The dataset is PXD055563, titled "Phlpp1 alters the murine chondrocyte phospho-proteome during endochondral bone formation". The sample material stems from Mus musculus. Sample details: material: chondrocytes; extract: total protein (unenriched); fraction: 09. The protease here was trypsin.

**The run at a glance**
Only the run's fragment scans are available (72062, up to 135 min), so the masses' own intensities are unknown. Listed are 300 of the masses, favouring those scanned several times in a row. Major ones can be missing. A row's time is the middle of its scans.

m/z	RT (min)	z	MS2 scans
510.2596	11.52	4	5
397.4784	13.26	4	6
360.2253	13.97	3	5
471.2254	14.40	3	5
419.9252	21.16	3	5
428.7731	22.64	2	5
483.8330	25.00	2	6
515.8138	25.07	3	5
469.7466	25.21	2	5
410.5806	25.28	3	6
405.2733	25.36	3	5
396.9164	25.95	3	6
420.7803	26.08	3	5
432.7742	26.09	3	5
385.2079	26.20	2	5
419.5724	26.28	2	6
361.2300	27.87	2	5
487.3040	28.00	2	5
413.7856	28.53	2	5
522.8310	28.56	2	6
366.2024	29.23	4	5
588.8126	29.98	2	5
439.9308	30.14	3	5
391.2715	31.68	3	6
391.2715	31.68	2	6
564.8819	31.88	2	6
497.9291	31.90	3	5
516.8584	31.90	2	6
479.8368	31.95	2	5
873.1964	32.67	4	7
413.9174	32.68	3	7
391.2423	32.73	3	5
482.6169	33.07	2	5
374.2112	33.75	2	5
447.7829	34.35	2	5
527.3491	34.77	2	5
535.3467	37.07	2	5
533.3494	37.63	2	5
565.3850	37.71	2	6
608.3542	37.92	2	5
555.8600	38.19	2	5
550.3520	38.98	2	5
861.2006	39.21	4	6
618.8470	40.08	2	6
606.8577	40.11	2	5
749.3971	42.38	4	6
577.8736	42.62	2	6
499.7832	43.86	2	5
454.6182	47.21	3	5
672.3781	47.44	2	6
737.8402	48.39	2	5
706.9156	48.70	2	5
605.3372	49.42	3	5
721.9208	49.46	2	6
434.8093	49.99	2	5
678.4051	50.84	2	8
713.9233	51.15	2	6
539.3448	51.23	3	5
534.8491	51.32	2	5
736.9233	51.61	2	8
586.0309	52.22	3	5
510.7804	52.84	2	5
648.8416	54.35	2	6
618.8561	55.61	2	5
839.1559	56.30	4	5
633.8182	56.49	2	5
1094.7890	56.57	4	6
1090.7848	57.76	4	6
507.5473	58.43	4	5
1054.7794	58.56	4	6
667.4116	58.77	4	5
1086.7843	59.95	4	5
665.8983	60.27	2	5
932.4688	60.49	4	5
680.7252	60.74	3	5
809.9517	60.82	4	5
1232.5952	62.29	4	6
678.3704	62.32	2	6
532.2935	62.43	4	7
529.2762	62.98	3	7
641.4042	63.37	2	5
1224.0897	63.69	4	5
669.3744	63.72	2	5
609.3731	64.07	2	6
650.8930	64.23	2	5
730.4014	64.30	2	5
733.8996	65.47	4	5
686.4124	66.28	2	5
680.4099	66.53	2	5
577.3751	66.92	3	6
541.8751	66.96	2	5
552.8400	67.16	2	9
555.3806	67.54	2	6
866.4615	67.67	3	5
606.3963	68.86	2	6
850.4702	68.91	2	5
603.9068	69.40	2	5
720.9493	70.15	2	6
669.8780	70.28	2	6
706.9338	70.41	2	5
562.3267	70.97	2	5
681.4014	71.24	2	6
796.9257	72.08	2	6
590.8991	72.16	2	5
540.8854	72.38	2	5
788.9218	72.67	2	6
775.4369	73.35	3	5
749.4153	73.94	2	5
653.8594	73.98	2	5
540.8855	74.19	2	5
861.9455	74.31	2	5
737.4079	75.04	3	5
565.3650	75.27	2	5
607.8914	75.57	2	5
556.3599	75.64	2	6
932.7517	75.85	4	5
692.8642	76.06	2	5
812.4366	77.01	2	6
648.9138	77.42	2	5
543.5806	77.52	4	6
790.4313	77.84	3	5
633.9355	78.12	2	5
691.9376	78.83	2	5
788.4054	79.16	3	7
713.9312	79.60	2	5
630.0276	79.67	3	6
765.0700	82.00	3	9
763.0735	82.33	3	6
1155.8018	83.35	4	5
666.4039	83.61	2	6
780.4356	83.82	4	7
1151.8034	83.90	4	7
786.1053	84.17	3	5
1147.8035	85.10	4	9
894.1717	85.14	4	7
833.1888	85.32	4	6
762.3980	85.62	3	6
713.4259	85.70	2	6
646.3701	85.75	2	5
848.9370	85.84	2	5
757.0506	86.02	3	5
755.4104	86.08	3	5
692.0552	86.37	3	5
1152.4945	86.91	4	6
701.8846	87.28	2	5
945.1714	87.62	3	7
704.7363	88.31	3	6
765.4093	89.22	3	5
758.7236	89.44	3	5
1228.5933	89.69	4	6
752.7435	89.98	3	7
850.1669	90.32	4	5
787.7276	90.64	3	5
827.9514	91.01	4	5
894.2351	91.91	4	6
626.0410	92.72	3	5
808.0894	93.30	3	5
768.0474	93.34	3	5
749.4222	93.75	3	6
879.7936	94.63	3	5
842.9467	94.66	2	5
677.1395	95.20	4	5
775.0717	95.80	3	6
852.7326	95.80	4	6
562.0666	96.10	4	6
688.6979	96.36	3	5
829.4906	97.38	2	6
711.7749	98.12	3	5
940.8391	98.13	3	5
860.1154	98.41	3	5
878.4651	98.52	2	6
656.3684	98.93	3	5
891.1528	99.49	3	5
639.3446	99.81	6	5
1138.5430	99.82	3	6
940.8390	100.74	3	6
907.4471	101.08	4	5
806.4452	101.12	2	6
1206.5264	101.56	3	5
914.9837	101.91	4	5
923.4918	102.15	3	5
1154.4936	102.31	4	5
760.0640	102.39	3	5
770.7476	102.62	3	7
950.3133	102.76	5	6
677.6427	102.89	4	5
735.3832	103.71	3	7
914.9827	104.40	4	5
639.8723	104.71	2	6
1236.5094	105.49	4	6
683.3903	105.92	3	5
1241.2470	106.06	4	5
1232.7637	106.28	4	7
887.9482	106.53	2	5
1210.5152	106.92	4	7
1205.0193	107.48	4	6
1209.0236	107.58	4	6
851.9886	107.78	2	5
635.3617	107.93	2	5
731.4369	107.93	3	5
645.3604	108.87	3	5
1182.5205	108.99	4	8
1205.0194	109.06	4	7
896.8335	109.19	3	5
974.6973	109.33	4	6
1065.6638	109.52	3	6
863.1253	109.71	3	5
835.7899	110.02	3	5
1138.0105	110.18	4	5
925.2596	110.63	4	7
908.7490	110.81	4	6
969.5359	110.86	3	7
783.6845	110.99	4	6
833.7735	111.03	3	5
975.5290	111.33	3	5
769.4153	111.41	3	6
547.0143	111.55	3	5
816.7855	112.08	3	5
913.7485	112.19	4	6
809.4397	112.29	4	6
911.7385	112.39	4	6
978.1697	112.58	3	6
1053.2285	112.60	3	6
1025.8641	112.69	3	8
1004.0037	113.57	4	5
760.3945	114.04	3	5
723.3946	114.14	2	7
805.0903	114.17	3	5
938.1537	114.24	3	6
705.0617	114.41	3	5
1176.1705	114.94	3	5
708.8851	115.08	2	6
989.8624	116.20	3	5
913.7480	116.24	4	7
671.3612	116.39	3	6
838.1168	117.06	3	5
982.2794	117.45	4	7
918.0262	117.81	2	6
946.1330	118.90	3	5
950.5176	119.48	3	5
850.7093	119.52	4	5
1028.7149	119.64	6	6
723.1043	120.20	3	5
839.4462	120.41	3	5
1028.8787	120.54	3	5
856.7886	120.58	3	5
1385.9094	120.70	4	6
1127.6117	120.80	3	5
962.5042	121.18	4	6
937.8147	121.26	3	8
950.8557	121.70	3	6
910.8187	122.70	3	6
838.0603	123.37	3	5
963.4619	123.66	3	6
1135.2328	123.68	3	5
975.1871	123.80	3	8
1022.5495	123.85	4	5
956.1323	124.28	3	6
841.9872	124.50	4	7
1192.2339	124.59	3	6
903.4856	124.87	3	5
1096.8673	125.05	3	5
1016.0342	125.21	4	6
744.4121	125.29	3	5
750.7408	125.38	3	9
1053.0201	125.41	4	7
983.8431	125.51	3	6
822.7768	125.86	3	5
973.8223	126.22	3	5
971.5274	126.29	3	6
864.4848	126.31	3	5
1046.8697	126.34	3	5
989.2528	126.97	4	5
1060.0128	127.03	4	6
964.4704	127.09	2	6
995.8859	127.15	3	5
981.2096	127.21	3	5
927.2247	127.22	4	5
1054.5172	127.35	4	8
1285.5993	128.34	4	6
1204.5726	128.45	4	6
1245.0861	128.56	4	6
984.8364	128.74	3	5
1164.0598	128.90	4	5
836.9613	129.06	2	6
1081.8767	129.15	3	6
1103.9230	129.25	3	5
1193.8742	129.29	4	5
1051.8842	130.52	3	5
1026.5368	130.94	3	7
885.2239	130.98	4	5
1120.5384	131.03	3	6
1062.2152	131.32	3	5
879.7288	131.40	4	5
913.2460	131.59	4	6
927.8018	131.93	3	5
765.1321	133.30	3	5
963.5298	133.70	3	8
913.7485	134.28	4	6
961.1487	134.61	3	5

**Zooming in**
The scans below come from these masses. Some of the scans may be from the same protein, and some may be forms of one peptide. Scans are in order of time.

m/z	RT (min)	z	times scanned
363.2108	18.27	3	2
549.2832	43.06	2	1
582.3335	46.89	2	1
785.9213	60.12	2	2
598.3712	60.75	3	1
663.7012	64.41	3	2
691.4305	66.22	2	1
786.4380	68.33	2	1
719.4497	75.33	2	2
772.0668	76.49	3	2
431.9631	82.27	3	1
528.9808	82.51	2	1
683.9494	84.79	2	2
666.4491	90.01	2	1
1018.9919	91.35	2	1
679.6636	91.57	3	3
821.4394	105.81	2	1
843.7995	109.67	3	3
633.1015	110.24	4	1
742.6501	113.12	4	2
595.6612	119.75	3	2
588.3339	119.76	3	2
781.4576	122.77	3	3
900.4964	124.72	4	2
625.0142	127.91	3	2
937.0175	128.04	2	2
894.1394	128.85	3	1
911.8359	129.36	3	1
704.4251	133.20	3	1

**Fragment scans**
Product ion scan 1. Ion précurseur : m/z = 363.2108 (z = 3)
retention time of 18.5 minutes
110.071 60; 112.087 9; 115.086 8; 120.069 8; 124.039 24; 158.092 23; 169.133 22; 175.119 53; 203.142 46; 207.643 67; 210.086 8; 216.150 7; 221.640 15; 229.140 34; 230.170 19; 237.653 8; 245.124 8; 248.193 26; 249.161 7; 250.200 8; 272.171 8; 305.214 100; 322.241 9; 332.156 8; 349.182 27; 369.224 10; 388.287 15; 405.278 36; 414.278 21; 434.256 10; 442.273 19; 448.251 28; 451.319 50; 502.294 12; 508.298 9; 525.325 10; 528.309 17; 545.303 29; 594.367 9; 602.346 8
Labelled peaks: imm. H at 110.071 | imm. R-NH3 at 112.087 | y1-NH3 at 158.092 | y1 at 175.119 | b1^2 at 221.640 | y2-NH3 at 245.124 | tag ion at 305.214 | y3-NH3 at 332.156 | y3 at 349.182 | a1 at 414.278 | b1 at 442.273 | y4 at 448.251 | y5 at 545.303
ID: [+304.2071]-HTPVSSR (0.98)

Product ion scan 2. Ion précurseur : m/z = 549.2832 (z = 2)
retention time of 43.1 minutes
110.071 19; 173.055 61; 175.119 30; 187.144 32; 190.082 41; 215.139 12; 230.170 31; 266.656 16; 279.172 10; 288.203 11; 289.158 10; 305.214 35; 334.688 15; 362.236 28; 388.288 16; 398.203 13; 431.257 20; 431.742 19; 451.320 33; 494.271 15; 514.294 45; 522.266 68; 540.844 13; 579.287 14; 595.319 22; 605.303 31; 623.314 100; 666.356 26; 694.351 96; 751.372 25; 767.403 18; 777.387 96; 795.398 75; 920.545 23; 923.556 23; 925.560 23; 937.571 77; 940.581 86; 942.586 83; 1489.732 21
Labelled peaks: y2-NH3 at 173.055 | TL-CO internal at 187.144 | y2 at 190.082 | TL internal at 215.139 | tag ion at 305.214 | b1 at 362.236 | a2 at 494.271 | b2 at 522.266 | a3 at 595.319 | b3-H2O at 605.303 | b3 at 623.314 | a4 at 666.356 | b4 at 694.351 | a5 at 767.403 | b5-H2O at 777.387 | b5 at 795.398
ID: [+304.2071]-GC[+57.0215]TATLGN (0.99)

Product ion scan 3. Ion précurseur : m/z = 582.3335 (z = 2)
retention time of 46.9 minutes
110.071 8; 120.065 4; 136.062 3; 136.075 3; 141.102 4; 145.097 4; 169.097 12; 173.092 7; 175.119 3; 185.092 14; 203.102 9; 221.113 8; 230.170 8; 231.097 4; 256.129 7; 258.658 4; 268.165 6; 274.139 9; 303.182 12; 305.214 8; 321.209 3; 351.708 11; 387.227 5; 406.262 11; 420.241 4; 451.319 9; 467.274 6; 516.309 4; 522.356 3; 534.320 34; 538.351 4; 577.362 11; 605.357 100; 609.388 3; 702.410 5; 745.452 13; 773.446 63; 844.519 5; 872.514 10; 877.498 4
Labelled peaks: y1 at 120.065 | AP-CO internal at 141.102 | AT-CO internal at 145.097 | AP internal at 169.097 | AT internal at 173.092 | y2-H2O at 203.102 | y2 at 221.113 | PAV internal at 268.165 | y3-H2O at 274.139 | tag ion at 305.214 | b1 at 406.262 | b2-H2O at 516.309 | b2 at 534.320 | a3 at 577.362 | b3 at 605.357 | b4 at 702.410 | a5 at 745.452 | b5 at 773.446 | a6 at 844.519 | b6 at 872.514
ID: [+304.2071]-TQAPAVATT (0.99)

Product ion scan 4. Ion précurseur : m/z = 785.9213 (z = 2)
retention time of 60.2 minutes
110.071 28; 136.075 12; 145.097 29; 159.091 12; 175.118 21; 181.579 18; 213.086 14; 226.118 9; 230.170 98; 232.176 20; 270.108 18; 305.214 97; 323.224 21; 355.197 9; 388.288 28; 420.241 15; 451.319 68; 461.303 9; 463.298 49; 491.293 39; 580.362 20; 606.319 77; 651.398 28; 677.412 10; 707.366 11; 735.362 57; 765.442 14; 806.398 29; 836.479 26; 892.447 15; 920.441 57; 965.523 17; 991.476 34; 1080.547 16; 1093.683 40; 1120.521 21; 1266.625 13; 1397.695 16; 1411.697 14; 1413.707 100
Labelled peaks: imm. W at 159.091 | tag ion at 305.214 | y1 at 451.319 | a1 at 463.298 | b1 at 491.293 | y2 at 580.362 | b2 at 606.319 | y3 at 651.398 | a3 at 707.366 | b3 at 735.362 | y4 at 765.442 | b4 at 806.398 | y5 at 836.479 | a5 at 892.447 | b5 at 920.441 | y6 at 965.523 | b6 at 991.476 | y7 at 1080.547 | b7 at 1120.521
ID: [+304.2071]-WDEANAEK[+304.2071] (0.99)

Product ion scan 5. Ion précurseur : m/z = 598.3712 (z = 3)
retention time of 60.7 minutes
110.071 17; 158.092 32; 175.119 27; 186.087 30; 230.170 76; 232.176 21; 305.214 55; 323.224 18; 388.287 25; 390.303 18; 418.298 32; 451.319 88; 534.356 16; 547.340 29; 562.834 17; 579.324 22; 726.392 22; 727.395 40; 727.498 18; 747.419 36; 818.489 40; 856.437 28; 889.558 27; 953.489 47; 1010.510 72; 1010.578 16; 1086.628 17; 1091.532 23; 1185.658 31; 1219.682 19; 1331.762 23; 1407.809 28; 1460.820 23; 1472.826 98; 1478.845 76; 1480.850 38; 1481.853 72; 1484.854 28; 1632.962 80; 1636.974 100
Labelled peaks: tag ion at 305.214 | a1 at 390.303 | b1 at 418.298 | y1 at 451.319 | b2 at 547.340 | b4 at 747.419
ID: [+304.2071]-LEAEYK[+304.2071]K[+304.2071] (0.90)

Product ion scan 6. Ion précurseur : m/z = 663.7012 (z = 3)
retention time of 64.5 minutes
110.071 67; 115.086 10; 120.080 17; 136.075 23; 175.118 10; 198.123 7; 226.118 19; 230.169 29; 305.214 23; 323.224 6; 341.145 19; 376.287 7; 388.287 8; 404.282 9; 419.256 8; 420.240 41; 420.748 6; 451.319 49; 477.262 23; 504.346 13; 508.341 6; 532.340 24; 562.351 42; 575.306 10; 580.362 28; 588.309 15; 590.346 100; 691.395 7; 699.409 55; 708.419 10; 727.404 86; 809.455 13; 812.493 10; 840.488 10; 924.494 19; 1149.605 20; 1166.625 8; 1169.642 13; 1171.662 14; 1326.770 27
Labelled peaks: imm. H at 110.071 | PQ-CO internal at 198.123 | PQ internal at 226.118 | tag ion at 305.214 | PQD internal at 341.145 | b1 at 420.240 | b5^2 at 420.748 | y1 at 451.319 | b2 at 477.262 | a3 at 562.351 | y7^2 at 575.306 | y2 at 580.362 | b3 at 590.346 | y3-NH3 at 691.395 | a4 at 699.409 | y3 at 708.419 | b4 at 727.404 | a5 at 812.493 | b5 at 840.488 | y5 at 924.494 | y7 at 1149.605
ID: [+304.2071]-N[+0.9840]GLHLPQDTQEK[+304.2071] (0.98)

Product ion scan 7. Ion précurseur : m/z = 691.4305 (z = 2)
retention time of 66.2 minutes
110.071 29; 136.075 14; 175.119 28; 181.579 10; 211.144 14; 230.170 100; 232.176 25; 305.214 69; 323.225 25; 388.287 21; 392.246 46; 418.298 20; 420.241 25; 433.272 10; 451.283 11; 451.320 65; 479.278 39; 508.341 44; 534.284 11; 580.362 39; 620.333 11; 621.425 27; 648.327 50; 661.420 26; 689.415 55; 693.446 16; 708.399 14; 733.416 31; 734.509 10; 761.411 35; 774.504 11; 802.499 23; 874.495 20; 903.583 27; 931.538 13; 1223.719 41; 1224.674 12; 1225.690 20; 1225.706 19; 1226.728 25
Labelled peaks: tag ion at 305.214 | b1 at 392.246 | a2 at 451.283 | y1 at 451.320 | b2 at 479.278 | y2 at 580.362 | a4 at 661.420 | b4 at 689.415 | y3 at 693.446 | a5 at 774.504 | b5 at 802.499 | y5 at 903.583 | b6 at 931.538
ID: [+304.2071]-SSPLIEK[+304.2071] (0.98)
Likely interfering peptide: [+304.2071]-DNNLLGK[+304.2071], charge 2, m/z 691.42; its peaks: y2 at 508.341 | b2 at 534.284 | y3 at 621.425 | b3 at 648.327 | y4 at 734.509 | b4 at 761.411 | b5 at 874.495

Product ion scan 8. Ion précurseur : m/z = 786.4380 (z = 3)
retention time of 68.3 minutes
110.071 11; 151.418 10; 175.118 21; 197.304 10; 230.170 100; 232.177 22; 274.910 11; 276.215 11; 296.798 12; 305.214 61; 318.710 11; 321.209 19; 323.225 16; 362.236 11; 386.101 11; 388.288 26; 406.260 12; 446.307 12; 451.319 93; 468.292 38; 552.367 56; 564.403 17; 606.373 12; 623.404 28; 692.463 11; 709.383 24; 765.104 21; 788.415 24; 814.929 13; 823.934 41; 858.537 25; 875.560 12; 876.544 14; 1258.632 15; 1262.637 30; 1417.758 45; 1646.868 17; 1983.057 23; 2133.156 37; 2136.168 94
Labelled peaks: tag ion at 305.214 | b1 at 406.260 | y1 at 451.319 | y2 at 564.403 | b3 at 606.373 | b11^2 at 709.383 | p-CH4SO^3 at 765.104 | b13^2 at 788.415 | b14-H2O^2 at 814.929 | b14^2 at 823.934 | b5-NH3 at 858.537 | b5 at 875.560 | y6-CH4SO at 876.544 | b11 at 1417.758 | b14 at 1646.868
ID: [+304.2071]-TSILRPGGSEDASAM[+15.9949]LK[+304.2071] (0.99)

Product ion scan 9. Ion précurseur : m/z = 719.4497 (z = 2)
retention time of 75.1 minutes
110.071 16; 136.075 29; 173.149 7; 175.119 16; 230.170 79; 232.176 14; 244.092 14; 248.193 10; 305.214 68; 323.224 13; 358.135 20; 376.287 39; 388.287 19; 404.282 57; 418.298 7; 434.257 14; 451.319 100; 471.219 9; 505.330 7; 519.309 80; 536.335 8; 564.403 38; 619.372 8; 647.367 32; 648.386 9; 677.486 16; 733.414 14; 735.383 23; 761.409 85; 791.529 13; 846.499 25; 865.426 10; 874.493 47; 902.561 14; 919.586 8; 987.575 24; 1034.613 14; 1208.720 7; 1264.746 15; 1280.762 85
Labelled peaks: DQ internal at 244.092 | tag ion at 305.214 | DQN internal at 358.135 | a1 at 376.287 | b1 at 404.282 | y1 at 451.319 | DQNL internal at 471.219 | b2 at 519.309 | y2 at 564.403 | a3 at 619.372 | b3 at 647.367 | y3 at 677.486 | a4 at 733.414 | b4 at 761.409 | y4 at 791.529 | a5 at 846.499 | b5 at 874.493 | y5-NH3 at 902.561 | y5 at 919.586 | b6 at 987.575 | y6 at 1034.613
ID: [+304.2071]-VDQNLLK[+304.2071] (0.99)

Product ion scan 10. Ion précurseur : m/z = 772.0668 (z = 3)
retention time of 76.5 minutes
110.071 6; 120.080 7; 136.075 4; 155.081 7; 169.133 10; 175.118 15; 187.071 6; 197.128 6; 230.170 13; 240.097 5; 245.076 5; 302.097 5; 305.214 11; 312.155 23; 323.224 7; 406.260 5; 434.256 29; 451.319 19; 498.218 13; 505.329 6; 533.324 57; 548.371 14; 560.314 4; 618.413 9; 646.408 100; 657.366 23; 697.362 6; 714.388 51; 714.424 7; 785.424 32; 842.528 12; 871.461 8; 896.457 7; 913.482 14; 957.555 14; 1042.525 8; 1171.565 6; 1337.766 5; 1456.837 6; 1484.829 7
Labelled peaks: GP internal at 155.081 | PV-CO internal at 169.133 | y1 at 175.118 | DA internal at 187.071 | PV internal at 197.128 | DE internal at 245.076 | DAD internal at 302.097 | tag ion at 305.214 | PVD internal at 312.155 | a1 at 406.260 | b1 at 434.256 | PVDAD internal at 498.218 | a2 at 505.329 | b2 at 533.324 | y5 at 560.314 | a3 at 618.413 | b3 at 646.408 | y6 at 657.366 | y7-NH3 at 697.362 | y7 at 714.388 | y8 at 785.424 | b5 at 842.528 | y9-NH3 at 896.457 | y9 at 913.482 | b6 at 957.555 | y10 at 1042.525 | y11 at 1171.565
ID: [+304.2071]-EVLPVDADEEQAGPSGLQR (0.99)

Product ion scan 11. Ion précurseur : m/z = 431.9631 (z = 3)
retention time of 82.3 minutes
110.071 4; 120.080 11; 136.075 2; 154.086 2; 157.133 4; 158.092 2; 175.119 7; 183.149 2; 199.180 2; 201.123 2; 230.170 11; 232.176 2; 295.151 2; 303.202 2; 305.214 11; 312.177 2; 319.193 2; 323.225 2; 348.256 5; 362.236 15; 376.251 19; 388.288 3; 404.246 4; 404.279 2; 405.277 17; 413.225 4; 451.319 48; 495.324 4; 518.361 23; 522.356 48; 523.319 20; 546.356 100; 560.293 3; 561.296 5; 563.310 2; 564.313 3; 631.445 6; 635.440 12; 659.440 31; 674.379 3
Labelled peaks: tag ion at 305.214 | b1 at 362.236 | a2 at 405.277 | y1 at 451.319 | a3 at 518.361 | y2 at 522.356 | b3 at 546.356 | a4 at 631.445 | y3 at 635.440 | b4 at 659.440
ID: [+304.2071]-GAIILAK[+304.2071] (0.95)

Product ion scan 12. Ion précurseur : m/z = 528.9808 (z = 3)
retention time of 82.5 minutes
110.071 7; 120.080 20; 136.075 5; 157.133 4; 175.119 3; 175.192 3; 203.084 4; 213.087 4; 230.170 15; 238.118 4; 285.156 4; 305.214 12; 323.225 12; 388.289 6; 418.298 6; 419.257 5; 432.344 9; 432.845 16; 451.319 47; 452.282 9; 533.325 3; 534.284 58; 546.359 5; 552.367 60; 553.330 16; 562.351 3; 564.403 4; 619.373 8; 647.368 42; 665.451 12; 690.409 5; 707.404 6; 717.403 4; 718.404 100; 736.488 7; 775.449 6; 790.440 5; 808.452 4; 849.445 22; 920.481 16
Labelled peaks: AM internal at 203.084 | tag ion at 305.214 | b1 at 419.257 | y1 at 451.319 | b2 at 534.284 | y2 at 552.367 | a3 at 619.373 | b3 at 647.368 | y3 at 665.451 | a4 at 690.409 | b4 at 718.404 | y4 at 736.488 | b5 at 849.445 | b6 at 920.481
ID: [+304.2071]-NDIAMAITK[+304.2071] (0.99)

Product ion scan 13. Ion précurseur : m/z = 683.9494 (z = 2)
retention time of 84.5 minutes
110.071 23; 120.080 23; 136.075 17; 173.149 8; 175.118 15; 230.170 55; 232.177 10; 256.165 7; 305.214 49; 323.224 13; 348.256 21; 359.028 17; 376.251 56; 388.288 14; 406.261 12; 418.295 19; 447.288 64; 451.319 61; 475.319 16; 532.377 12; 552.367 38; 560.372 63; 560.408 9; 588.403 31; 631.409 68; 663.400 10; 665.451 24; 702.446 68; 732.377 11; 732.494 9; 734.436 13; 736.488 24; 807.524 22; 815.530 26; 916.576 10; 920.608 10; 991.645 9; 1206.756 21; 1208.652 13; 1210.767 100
Labelled peaks: ALA internal at 256.165 | tag ion at 305.214 | a1 at 348.256 | b1 at 376.251 | b2 at 447.288 | y1 at 451.319 | a3 at 532.377 | y2 at 552.367 | b3 at 560.372 | b4 at 631.409 | y3 at 665.451 | b5 at 702.446 | y4 at 736.488 | y5 at 807.524 | b6 at 815.530 | b7 at 916.576 | y6 at 920.608 | y7 at 991.645
ID: [+304.2071]-AALAALTK[+304.2071] (0.99)

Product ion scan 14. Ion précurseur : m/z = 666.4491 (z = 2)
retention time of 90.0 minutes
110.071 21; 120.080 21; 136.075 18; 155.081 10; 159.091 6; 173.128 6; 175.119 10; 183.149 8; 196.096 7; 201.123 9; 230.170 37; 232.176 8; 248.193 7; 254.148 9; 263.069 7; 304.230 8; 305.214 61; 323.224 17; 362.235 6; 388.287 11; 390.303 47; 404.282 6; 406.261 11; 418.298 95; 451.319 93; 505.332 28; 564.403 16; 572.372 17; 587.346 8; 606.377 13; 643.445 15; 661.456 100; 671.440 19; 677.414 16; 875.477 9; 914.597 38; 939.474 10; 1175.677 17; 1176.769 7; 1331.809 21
Labelled peaks: PG internal at 155.081 | PGV internal at 254.148 | tag ion at 305.214 | a1 at 390.303 | b1 at 418.298 | y1 at 451.319 | y2 at 564.403 | b3 at 572.372 | y3-H2O at 643.445 | y3 at 661.456 | b4 at 671.440 | y6 at 914.597
ID: [+304.2071]-LPGVPIK[+304.2071] (0.70); or other (0.30)

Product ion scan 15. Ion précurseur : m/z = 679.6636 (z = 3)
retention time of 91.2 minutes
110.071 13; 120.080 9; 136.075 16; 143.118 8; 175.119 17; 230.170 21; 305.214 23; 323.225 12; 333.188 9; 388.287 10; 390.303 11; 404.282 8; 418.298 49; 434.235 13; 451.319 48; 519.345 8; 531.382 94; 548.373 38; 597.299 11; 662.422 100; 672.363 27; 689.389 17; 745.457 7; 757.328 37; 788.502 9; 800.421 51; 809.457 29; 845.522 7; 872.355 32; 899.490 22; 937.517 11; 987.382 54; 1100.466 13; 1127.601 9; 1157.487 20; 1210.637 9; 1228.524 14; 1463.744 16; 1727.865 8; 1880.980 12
Labelled peaks: imm. Y at 136.075 | y1 at 175.119 | tag ion at 305.214 | y3 at 333.188 | a1 at 390.303 | b1 at 418.298 | y4 at 434.235 | b2 at 531.382 | y5 at 597.299 | b3 at 662.422 | b4-CH4SO at 745.457 | y6 at 757.328 | b4 at 809.457 | y7 at 872.355 | b6 at 937.517 | y8 at 987.382 | y9 at 1100.466 | y10 at 1157.487 | y11 at 1228.524
ID: [+304.2071]-LLMM[+15.9949]AGIDDC[+57.0215]YTSAR (0.99)
Likely interfering peptide: [+304.2071]-ETHQVLDTLFPK[+304.2071], charge 3, m/z 679.39; its peaks: y1 at 451.319 | y2 at 548.373 | b3 at 672.363 | b4 at 800.421 | b5 at 899.490 | b7 at 1127.601

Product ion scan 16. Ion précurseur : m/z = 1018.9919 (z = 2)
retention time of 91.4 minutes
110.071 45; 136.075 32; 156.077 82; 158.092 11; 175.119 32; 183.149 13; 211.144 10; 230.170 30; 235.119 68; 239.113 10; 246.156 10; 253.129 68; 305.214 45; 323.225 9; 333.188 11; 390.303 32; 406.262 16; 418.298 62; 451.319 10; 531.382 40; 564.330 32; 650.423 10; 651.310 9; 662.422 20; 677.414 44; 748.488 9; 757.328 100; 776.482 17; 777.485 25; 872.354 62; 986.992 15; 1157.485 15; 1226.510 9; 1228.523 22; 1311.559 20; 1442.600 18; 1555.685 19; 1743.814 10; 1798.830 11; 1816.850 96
Same neutral mass as scan 15, in a different charge state and at about the same time. The peaks in common include that scan's b2, b3, y1, y3, y6, y7, y10 and y11.
Labelled peaks: imm. Y at 136.075 | y1-NH3 at 158.092 | y1 at 175.119 | y2 at 246.156 | tag ion at 305.214 | y3 at 333.188 | a1 at 390.303 | b1 at 418.298 | b2 at 531.382 | b3 at 662.422 | y6 at 757.328 | y7 at 872.354 | p-CH4SO^2 at 986.992 | y10 at 1157.485 | y11 at 1228.523 | y12-CH4SO at 1311.559 | y13-CH4SO at 1442.600 | y14-CH4SO at 1555.685
ID: [+304.2071]-LLMM[+15.9949]AGIDDC[+57.0215]YTSAR (0.98)

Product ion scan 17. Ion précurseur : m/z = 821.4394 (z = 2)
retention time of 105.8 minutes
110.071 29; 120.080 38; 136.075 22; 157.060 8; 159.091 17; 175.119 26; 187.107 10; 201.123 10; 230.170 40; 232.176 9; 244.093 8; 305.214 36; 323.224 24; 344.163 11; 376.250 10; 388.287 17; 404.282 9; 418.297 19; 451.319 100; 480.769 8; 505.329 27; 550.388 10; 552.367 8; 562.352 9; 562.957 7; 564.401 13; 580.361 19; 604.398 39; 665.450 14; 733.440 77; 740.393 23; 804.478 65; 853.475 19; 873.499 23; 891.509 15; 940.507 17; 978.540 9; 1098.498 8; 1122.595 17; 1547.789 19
Labelled peaks: none made
ID: no peptide assigned

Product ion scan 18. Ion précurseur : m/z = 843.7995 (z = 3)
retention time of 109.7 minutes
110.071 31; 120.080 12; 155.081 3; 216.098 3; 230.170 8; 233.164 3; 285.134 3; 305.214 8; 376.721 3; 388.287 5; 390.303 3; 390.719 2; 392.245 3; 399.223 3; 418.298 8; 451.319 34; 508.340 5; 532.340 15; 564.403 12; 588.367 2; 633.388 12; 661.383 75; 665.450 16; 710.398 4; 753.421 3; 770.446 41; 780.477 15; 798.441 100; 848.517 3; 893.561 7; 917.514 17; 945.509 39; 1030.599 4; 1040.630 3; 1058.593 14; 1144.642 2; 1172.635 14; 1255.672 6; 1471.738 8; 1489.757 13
Labelled peaks: imm. H at 110.071 | imm. F at 120.080 | NT internal at 216.098 | HF internal at 285.134 | tag ion at 305.214 | a1 at 390.303 | b4-H2O^2 at 390.719 | b1 at 418.298 | y1 at 451.319 | b2 at 532.340 | y2 at 564.403 | a3 at 633.388 | b3 at 661.383 | y3 at 665.450 | a4 at 770.446 | y4 at 780.477 | b4 at 798.441 | y5 at 893.561 | a5 at 917.514 | b5 at 945.509 | a6 at 1030.599 | y6 at 1040.630 | b6 at 1058.593 | a7 at 1144.642 | b7 at 1172.635 | b8-H2O at 1255.672 | b10-H2O at 1471.738 | b10 at 1489.757
ID: [+304.2071]-LNEHFLNTTDFLDTIK[+304.2071] (0.99)

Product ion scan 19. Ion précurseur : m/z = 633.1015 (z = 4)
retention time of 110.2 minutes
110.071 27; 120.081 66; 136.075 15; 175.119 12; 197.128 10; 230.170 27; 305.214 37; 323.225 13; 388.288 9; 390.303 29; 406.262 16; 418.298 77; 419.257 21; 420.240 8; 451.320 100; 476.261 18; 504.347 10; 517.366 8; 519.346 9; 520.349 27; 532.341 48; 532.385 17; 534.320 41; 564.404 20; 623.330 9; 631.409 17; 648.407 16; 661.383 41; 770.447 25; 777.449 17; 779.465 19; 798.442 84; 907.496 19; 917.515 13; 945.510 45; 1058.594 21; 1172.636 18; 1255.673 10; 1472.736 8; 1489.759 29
The same neutral mass as scan 18, at another charge. The peaks in common include scan 18's b3, b4, b5, b6, b7, b10, y1 and y2.
Labelled peaks: imm. H at 110.071 | imm. F at 120.081 | tag ion at 305.214 | a1 at 390.303 | b1 at 418.298 | y1 at 451.320 | a2 at 504.347 | b2 at 532.341 | y2 at 564.404 | b3 at 661.383 | a4 at 770.447 | b4 at 798.442 | a5 at 917.515 | b5 at 945.510 | b6 at 1058.594 | b7 at 1172.636 | b8-H2O at 1255.673 | b10-NH3 at 1472.736 | b10 at 1489.759
ID: [+304.2071]-LNEHFLNTTDFLDTIK[+304.2071] (0.99)

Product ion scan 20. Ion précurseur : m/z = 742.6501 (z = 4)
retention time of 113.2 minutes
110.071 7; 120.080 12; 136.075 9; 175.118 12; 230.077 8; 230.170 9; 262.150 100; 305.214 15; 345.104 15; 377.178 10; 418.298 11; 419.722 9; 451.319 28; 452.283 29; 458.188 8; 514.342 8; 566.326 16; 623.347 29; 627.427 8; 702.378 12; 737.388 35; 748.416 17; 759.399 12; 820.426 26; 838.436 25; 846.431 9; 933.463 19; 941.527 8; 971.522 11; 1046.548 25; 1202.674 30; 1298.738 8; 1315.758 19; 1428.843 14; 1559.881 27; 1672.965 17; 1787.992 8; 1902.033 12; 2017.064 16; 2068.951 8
Labelled peaks: none made
ID: no reliable match

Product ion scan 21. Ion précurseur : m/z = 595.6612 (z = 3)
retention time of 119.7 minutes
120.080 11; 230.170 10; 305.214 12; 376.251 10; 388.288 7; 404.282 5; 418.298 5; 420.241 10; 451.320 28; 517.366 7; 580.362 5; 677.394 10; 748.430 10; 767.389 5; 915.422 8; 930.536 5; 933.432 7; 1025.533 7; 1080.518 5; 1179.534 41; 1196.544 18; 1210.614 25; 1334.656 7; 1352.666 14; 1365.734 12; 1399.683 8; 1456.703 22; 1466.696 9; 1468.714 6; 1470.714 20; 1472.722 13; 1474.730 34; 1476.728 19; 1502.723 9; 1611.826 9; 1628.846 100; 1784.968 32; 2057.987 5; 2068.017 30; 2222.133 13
Labelled peaks: none made
ID: not identified

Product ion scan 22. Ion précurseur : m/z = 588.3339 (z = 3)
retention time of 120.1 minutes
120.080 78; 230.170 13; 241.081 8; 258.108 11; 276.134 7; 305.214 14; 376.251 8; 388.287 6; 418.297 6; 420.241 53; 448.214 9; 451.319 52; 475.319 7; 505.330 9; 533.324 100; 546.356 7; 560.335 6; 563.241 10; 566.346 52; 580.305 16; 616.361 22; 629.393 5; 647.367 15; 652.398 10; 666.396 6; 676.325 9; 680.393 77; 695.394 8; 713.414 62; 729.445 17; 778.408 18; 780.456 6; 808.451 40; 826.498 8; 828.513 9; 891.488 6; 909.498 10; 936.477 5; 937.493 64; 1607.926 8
Labelled peaks: imm. F at 120.080 | QE internal at 258.108 | FQ internal at 276.134 | tag ion at 305.214 | b1 at 420.241 | y1 at 451.319 | a2 at 505.330 | b2 at 533.324 | y2 at 566.346 | a3 at 652.398 | b3 at 680.393 | y3 at 713.414 | a4 at 780.456 | b4 at 808.451 | y4 at 826.498 | a5 at 909.498 | b5 at 937.493
ID: [+304.2071]-DIFQEIFDK[+304.2071] (0.99)

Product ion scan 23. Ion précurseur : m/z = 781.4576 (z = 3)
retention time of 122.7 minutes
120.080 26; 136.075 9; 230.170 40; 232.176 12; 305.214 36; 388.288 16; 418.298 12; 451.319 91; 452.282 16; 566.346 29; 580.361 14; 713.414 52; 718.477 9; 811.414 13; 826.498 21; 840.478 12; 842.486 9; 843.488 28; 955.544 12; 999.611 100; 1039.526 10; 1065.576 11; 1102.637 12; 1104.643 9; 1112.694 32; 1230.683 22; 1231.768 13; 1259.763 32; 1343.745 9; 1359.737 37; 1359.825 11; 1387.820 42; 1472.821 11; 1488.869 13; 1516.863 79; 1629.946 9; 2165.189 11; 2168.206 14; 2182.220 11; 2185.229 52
Against scan 22, the neutral mass is about 579.37 Da heavier. Recurring here: that scan's y1, y2, y3 and y4. Moved by the same mass: that scan's b1 to 999.611 (b3 here), b2 to 1112.694 (b4 here), b3 to 1259.763 (b5 here), b4 to 1387.820 (b6 here), b5 to 1516.863 (b7 here).
Labelled peaks: imm. F at 120.080 | tag ion at 305.214 | y1 at 451.319 | b1 at 452.282 | y2 at 566.346 | y3 at 713.414 | y4 at 826.498 | y5 at 955.544 | b3 at 999.611 | b4 at 1112.694 | a5 at 1231.768 | b5 at 1259.763 | y8 at 1343.745 | a6 at 1359.825 | b6 at 1387.820 | a7 at 1488.869 | b7 at 1516.863 | b8 at 1629.946
ID: [+304.2071]-FK[+304.2071]DIFQEIFDK[+304.2071] (0.99)

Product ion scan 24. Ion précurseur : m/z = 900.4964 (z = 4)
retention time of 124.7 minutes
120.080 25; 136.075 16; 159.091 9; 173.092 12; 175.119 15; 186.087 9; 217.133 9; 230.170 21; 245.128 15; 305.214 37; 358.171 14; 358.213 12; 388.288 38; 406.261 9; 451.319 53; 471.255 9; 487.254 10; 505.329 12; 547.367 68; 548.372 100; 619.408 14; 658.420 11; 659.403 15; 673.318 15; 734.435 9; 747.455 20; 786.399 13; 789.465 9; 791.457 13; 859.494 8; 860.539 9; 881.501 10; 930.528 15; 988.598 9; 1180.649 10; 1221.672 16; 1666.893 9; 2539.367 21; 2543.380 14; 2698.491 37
Labelled peaks: imm. F at 120.080 | b2 at 173.092 | tag ion at 305.214 | b4 at 358.171 | LPF internal at 358.213 | y1 at 451.319 | b5 at 471.255 | PFLE internal at 487.254 | y2 at 548.372 | SVK[+304.2071] internal at 619.408 | y3-H2O at 658.420 | y3-NH3 at 659.403 | PFLEGE internal at 673.318 | DSVK[+304.2071] internal at 734.435 | y4 at 791.457 | y19^3 at 881.501 | y13-H2O^2 at 988.598
ID: TAGQLPFLEGEIFDSVK[+304.2071]PGLSAFVDQPK[+304.2071] (0.90)

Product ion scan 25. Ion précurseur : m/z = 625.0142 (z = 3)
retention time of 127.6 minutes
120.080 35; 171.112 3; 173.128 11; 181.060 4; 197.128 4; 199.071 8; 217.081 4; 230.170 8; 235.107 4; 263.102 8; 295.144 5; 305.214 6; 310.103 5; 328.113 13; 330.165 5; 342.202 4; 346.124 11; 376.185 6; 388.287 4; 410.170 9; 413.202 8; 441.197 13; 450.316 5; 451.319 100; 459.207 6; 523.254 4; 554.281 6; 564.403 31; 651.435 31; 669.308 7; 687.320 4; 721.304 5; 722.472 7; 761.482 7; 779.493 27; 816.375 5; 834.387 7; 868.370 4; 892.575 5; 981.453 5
Labelled peaks: imm. F at 120.080 | LG internal at 171.112 | b2-H2O at 199.071 | b2 at 217.081 | DF-CO internal at 235.107 | DF internal at 263.102 | FF internal at 295.144 | tag ion at 305.214 | b3-H2O at 328.113 | SEI internal at 330.165 | IID internal at 342.202 | b3 at 346.124 | IDF internal at 376.185 | DFF internal at 410.170 | b4-H2O at 441.197 | y1 at 451.319 | b4 at 459.207 | IDFF internal at 523.254 | b5-H2O at 554.281 | y2 at 564.403 | y3 at 651.435 | b6-H2O at 669.308 | b6 at 687.320 | y4 at 722.472 | y5-H2O at 761.482 | y5 at 779.493 | b7-H2O at 816.375 | b7 at 834.387 | y6 at 892.575 | b8 at 981.453
ID: ESEIIDFFLGASLK[+304.2071] (0.99)

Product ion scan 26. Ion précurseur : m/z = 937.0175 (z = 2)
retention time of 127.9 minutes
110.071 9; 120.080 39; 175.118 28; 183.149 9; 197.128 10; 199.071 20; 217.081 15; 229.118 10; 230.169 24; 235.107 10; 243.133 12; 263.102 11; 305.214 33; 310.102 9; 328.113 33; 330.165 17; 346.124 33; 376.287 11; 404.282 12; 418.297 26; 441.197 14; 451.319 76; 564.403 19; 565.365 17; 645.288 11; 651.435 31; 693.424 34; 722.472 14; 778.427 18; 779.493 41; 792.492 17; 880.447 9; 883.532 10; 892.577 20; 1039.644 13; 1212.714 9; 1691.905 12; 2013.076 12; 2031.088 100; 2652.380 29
The same neutral mass as scan 25, in a different charge state and at about the same time. Shared peaks include that scan's b2, b3, y1, y2, y3, y4, y5 and y6.
Labelled peaks: imm. F at 120.080 | b2-H2O at 199.071 | b2 at 217.081 | ID internal at 229.118 | DF-CO internal at 235.107 | EI internal at 243.133 | DF internal at 263.102 | tag ion at 305.214 | b3-H2O at 328.113 | SEI internal at 330.165 | b3 at 346.124 | b4-H2O at 441.197 | y1 at 451.319 | y2 at 564.403 | y3 at 651.435 | y4 at 722.472 | y5 at 779.493 | y6 at 892.577 | y7 at 1039.644
ID: ESEIIDFFLGASLK[+304.2071] (0.99)

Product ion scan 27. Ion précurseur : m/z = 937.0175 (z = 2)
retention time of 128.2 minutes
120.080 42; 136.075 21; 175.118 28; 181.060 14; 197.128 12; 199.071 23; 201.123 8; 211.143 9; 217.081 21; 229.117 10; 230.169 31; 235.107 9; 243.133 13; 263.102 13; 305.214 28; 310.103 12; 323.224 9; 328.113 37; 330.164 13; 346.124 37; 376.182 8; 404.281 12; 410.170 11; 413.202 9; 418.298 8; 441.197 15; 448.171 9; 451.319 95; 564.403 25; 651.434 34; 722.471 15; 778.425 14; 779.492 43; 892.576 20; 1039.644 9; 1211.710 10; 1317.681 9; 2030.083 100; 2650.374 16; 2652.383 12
Same precursor as scan 26 and at about the same time. Shared peaks include scan 26's b3, y1, y2, y3, y4, y5, y6 and y7.
Labelled peaks: imm. F at 120.080 | b2-H2O at 199.071 | SL internal at 201.123 | b2 at 217.081 | ID internal at 229.117 | DF-CO internal at 235.107 | EI internal at 243.133 | DF internal at 263.102 | tag ion at 305.214 | b3-H2O at 328.113 | SEI internal at 330.164 | b3 at 346.124 | DFF internal at 410.170 | b4-H2O at 441.197 | y1 at 451.319 | y2 at 564.403 | y3 at 651.434 | y4 at 722.471 | y5 at 779.492 | y6 at 892.576 | y7 at 1039.644
ID: ESEIIDFFLGASLK[+304.2071] (0.99)

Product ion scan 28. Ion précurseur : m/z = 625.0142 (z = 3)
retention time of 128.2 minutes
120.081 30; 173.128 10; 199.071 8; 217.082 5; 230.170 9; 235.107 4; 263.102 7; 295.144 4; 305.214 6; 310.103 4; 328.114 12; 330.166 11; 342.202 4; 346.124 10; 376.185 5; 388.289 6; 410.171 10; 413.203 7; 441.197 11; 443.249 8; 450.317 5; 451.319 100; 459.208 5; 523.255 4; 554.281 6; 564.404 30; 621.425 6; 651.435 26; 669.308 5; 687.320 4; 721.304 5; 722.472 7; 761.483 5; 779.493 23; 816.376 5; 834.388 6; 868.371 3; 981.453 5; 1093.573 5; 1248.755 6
Same precursor as scan 25. Shared peaks include that scan's b6, b7, b8, y1, y2, y3, y4 and y5.
Labelled peaks: imm. F at 120.081 | b2-H2O at 199.071 | b2 at 217.082 | DF-CO internal at 235.107 | DF internal at 263.102 | FF internal at 295.144 | tag ion at 305.214 | b3-H2O at 328.114 | SEI internal at 330.166 | IID internal at 342.202 | b3 at 346.124 | IDF internal at 376.185 | DFF internal at 410.171 | b4-H2O at 441.197 | SEII internal at 443.249 | y1 at 451.319 | b4 at 459.208 | IDFF internal at 523.255 | b5-H2O at 554.281 | y2 at 564.404 | y3 at 651.435 | b6-H2O at 669.308 | b6 at 687.320 | y4 at 722.472 | y5-H2O at 761.483 | y5 at 779.493 | b7-H2O at 816.376 | b7 at 834.388 | b8 at 981.453
ID: ESEIIDFFLGASLK[+304.2071] (0.99)

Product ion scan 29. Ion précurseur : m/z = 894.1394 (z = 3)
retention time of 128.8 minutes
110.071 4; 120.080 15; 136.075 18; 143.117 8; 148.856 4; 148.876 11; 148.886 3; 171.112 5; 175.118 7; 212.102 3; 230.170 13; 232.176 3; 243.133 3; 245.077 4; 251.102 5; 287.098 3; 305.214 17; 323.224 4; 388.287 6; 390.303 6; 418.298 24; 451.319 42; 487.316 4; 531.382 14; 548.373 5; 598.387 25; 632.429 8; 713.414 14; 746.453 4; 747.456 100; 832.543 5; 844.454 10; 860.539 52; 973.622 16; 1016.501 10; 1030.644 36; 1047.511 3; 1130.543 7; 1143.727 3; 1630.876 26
Labelled peaks: imm. F at 120.080 | imm. Y at 136.075 | LG-CO internal at 143.117 | LG internal at 171.112 | IE internal at 243.133 | ED internal at 245.077 | NGD internal at 287.098 | tag ion at 305.214 | a1 at 390.303 | b1 at 418.298 | y1 at 451.319 | b2 at 531.382 | y2 at 598.387 | b3 at 632.429 | y3 at 713.414 | b4 at 747.456 | a5 at 832.543 | y4 at 844.454 | b5 at 860.539 | b6 at 973.622 | y6 at 1016.501 | b7 at 1030.644 | y7 at 1130.543 | b8 at 1143.727
ID: [+304.2071]-LLTDILGIEDYNGDMDFK[+304.2071] (0.99)

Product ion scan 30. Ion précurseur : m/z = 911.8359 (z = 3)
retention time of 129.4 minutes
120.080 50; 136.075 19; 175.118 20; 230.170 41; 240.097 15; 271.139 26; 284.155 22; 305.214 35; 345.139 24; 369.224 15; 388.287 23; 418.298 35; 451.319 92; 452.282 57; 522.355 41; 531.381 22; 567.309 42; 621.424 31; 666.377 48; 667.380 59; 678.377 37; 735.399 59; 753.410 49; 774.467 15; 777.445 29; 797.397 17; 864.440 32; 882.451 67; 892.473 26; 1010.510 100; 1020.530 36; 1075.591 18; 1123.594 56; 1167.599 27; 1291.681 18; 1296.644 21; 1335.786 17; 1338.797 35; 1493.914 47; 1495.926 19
Labelled peaks: imm. F at 120.080 | tag ion at 305.214 | y1 at 451.319 | b1 at 452.282 | y2 at 522.355 | y3 at 621.424 | b3 at 678.377 | b4 at 777.445 | b5 at 892.473 | b6 at 1020.530 | b7 at 1167.599 | b8 at 1296.644
ID: [+304.2071]-FPEVDQFEIIESFNIVAK[+304.2071] (0.99)

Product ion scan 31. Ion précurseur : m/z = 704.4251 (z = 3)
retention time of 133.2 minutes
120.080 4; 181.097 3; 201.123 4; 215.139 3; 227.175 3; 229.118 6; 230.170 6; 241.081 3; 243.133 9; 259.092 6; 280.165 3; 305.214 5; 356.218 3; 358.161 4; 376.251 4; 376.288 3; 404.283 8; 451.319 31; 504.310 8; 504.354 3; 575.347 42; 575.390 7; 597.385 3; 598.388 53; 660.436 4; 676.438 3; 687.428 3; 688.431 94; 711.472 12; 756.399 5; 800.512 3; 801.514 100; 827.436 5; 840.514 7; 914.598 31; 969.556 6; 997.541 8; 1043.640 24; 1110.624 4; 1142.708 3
Labelled peaks: imm. F at 120.080 | EV-CO internal at 201.123 | LE-CO internal at 215.139 | LL internal at 227.175 | EV internal at 229.118 | EE-H2O internal at 241.081 | LE internal at 243.133 | EE internal at 259.092 | tag ion at 305.214 | LLE internal at 356.218 | EVE internal at 358.161 | b1 at 376.251 | y1 at 451.319 | b2 at 504.310 | b3 at 575.347 | y2 at 598.388 | a4 at 660.436 | b4 at 688.431 | y3 at 711.472 | b5 at 801.514 | y4 at 840.514 | b6 at 914.598 | y5 at 969.556 | b7 at 1043.640 | b8 at 1142.708
ID: [+304.2071]-AQALLLEVEEIFK[+304.2071] (0.99)

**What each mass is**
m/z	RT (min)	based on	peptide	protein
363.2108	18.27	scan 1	[+304.2071]-HTPVSSR	Sec23ip
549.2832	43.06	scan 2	[+304.2071]-GC[+57.0215]TATLGN	Rps2
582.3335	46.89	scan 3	[+304.2071]-TQAPAVATT	Rps2
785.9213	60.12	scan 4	[+304.2071]-WDEANAEK[+304.2071]	Osbp
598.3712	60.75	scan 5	[+304.2071]-LEAEYK[+304.2071]K[+304.2071]	Sec23ip
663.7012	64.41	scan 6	[+304.2071]-N[+0.9840]GLHLPQDTQEK[+304.2071]	Thop1
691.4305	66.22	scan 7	[+304.2071]-SSPLIEK[+304.2071]	Rcsd1
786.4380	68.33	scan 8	[+304.2071]-TSILRPGGSEDASAM[+15.9949]LK[+304.2071]	Thop1
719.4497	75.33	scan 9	[+304.2071]-VDQNLLK[+304.2071]	Thop1
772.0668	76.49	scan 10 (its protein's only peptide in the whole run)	[+304.2071]-EVLPVDADEEQAGPSGLQR	Fbxo38 (rests on one peptide)
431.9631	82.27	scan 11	[+304.2071]-GAIILAK[+304.2071]	Rps2
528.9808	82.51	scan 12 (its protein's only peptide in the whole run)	[+304.2071]-NDIAMAITK[+304.2071]	Nfyc (rests on one peptide)
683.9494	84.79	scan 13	[+304.2071]-AALAALTK[+304.2071]	Sec23ip
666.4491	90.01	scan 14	[+304.2071]-LPGVPIK[+304.2071] (uncertain)	Pnpt1, if the peptide is right
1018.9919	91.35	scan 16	[+304.2071]-LLMM[+15.9949]AGIDDC[+57.0215]YTSAR	Rps2
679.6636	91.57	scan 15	[+304.2071]-LLMM[+15.9949]AGIDDC[+57.0215]YTSAR	Rps2
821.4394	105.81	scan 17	unknown	-
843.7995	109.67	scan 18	[+304.2071]-LNEHFLNTTDFLDTIK[+304.2071]	Idh2
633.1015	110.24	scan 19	[+304.2071]-LNEHFLNTTDFLDTIK[+304.2071]	Idh2
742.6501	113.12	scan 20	unknown	-
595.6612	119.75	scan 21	unknown	-
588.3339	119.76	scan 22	[+304.2071]-DIFQEIFDK[+304.2071]	Idh2
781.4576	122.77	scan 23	[+304.2071]-FK[+304.2071]DIFQEIFDK[+304.2071]	Idh2
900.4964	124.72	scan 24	TAGQLPFLEGEIFDSVK[+304.2071]PGLSAFVDQPK[+304.2071]	Entpd5
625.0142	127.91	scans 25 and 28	ESEIIDFFLGASLK[+304.2071]	Rps2
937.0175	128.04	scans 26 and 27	ESEIIDFFLGASLK[+304.2071]	Rps2
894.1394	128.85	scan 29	[+304.2071]-LLTDILGIEDYNGDMDFK[+304.2071]	Pnpt1
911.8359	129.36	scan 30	[+304.2071]-FPEVDQFEIIESFNIVAK[+304.2071]	Pnpt1
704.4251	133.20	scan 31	[+304.2071]-AQALLLEVEEIFK[+304.2071]	Entpd5

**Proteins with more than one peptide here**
- Scans 1, 5 and 13: 3 peptides of SEC23-interacting protein (Sec23ip, Q6NZC7). These scans cover residues 181-187, 362-368 and 714-721 of its 998 residues.
- Scans 2, 3, 11, 15, 16, 25, 26, 27 and 28: 5 peptides of Small ribosomal subunit protein uS5 (Rps2, P25444). These scans cover residues 90-103, 153-159, 213-235 and 285-293 of its 293 residues.
- Scans 6, 8 and 9: 3 peptides of Thimet oligopeptidase (Thop1, Q8C1A5). These scans cover residues 152-163, 351-357 and 643-659 of its 687 residues.
- Scans 18, 19, 22 and 23: 3 peptides of Isocitrate dehydrogenase [NADP], mitochondrial (Idh2, P54071). These scans cover residues 262-272 and 427-442 of its 452 residues.
- Scans 24 and 31: 2 peptides of Ectonucleoside triphosphate diphosphohydrolase 5 (Entpd5, Q9WUZ9). These scans cover residues 70-97 and 140-152 of its 427 residues.
- Scans 29 and 30: 2 peptides of Polyribonucleotide nucleotidyltransferase 1, mitochondrial (Pnpt1, Q8K1R3). These scans cover residues 328-345 and 529-546 of its 783 residues. Scan 14 may belong here too.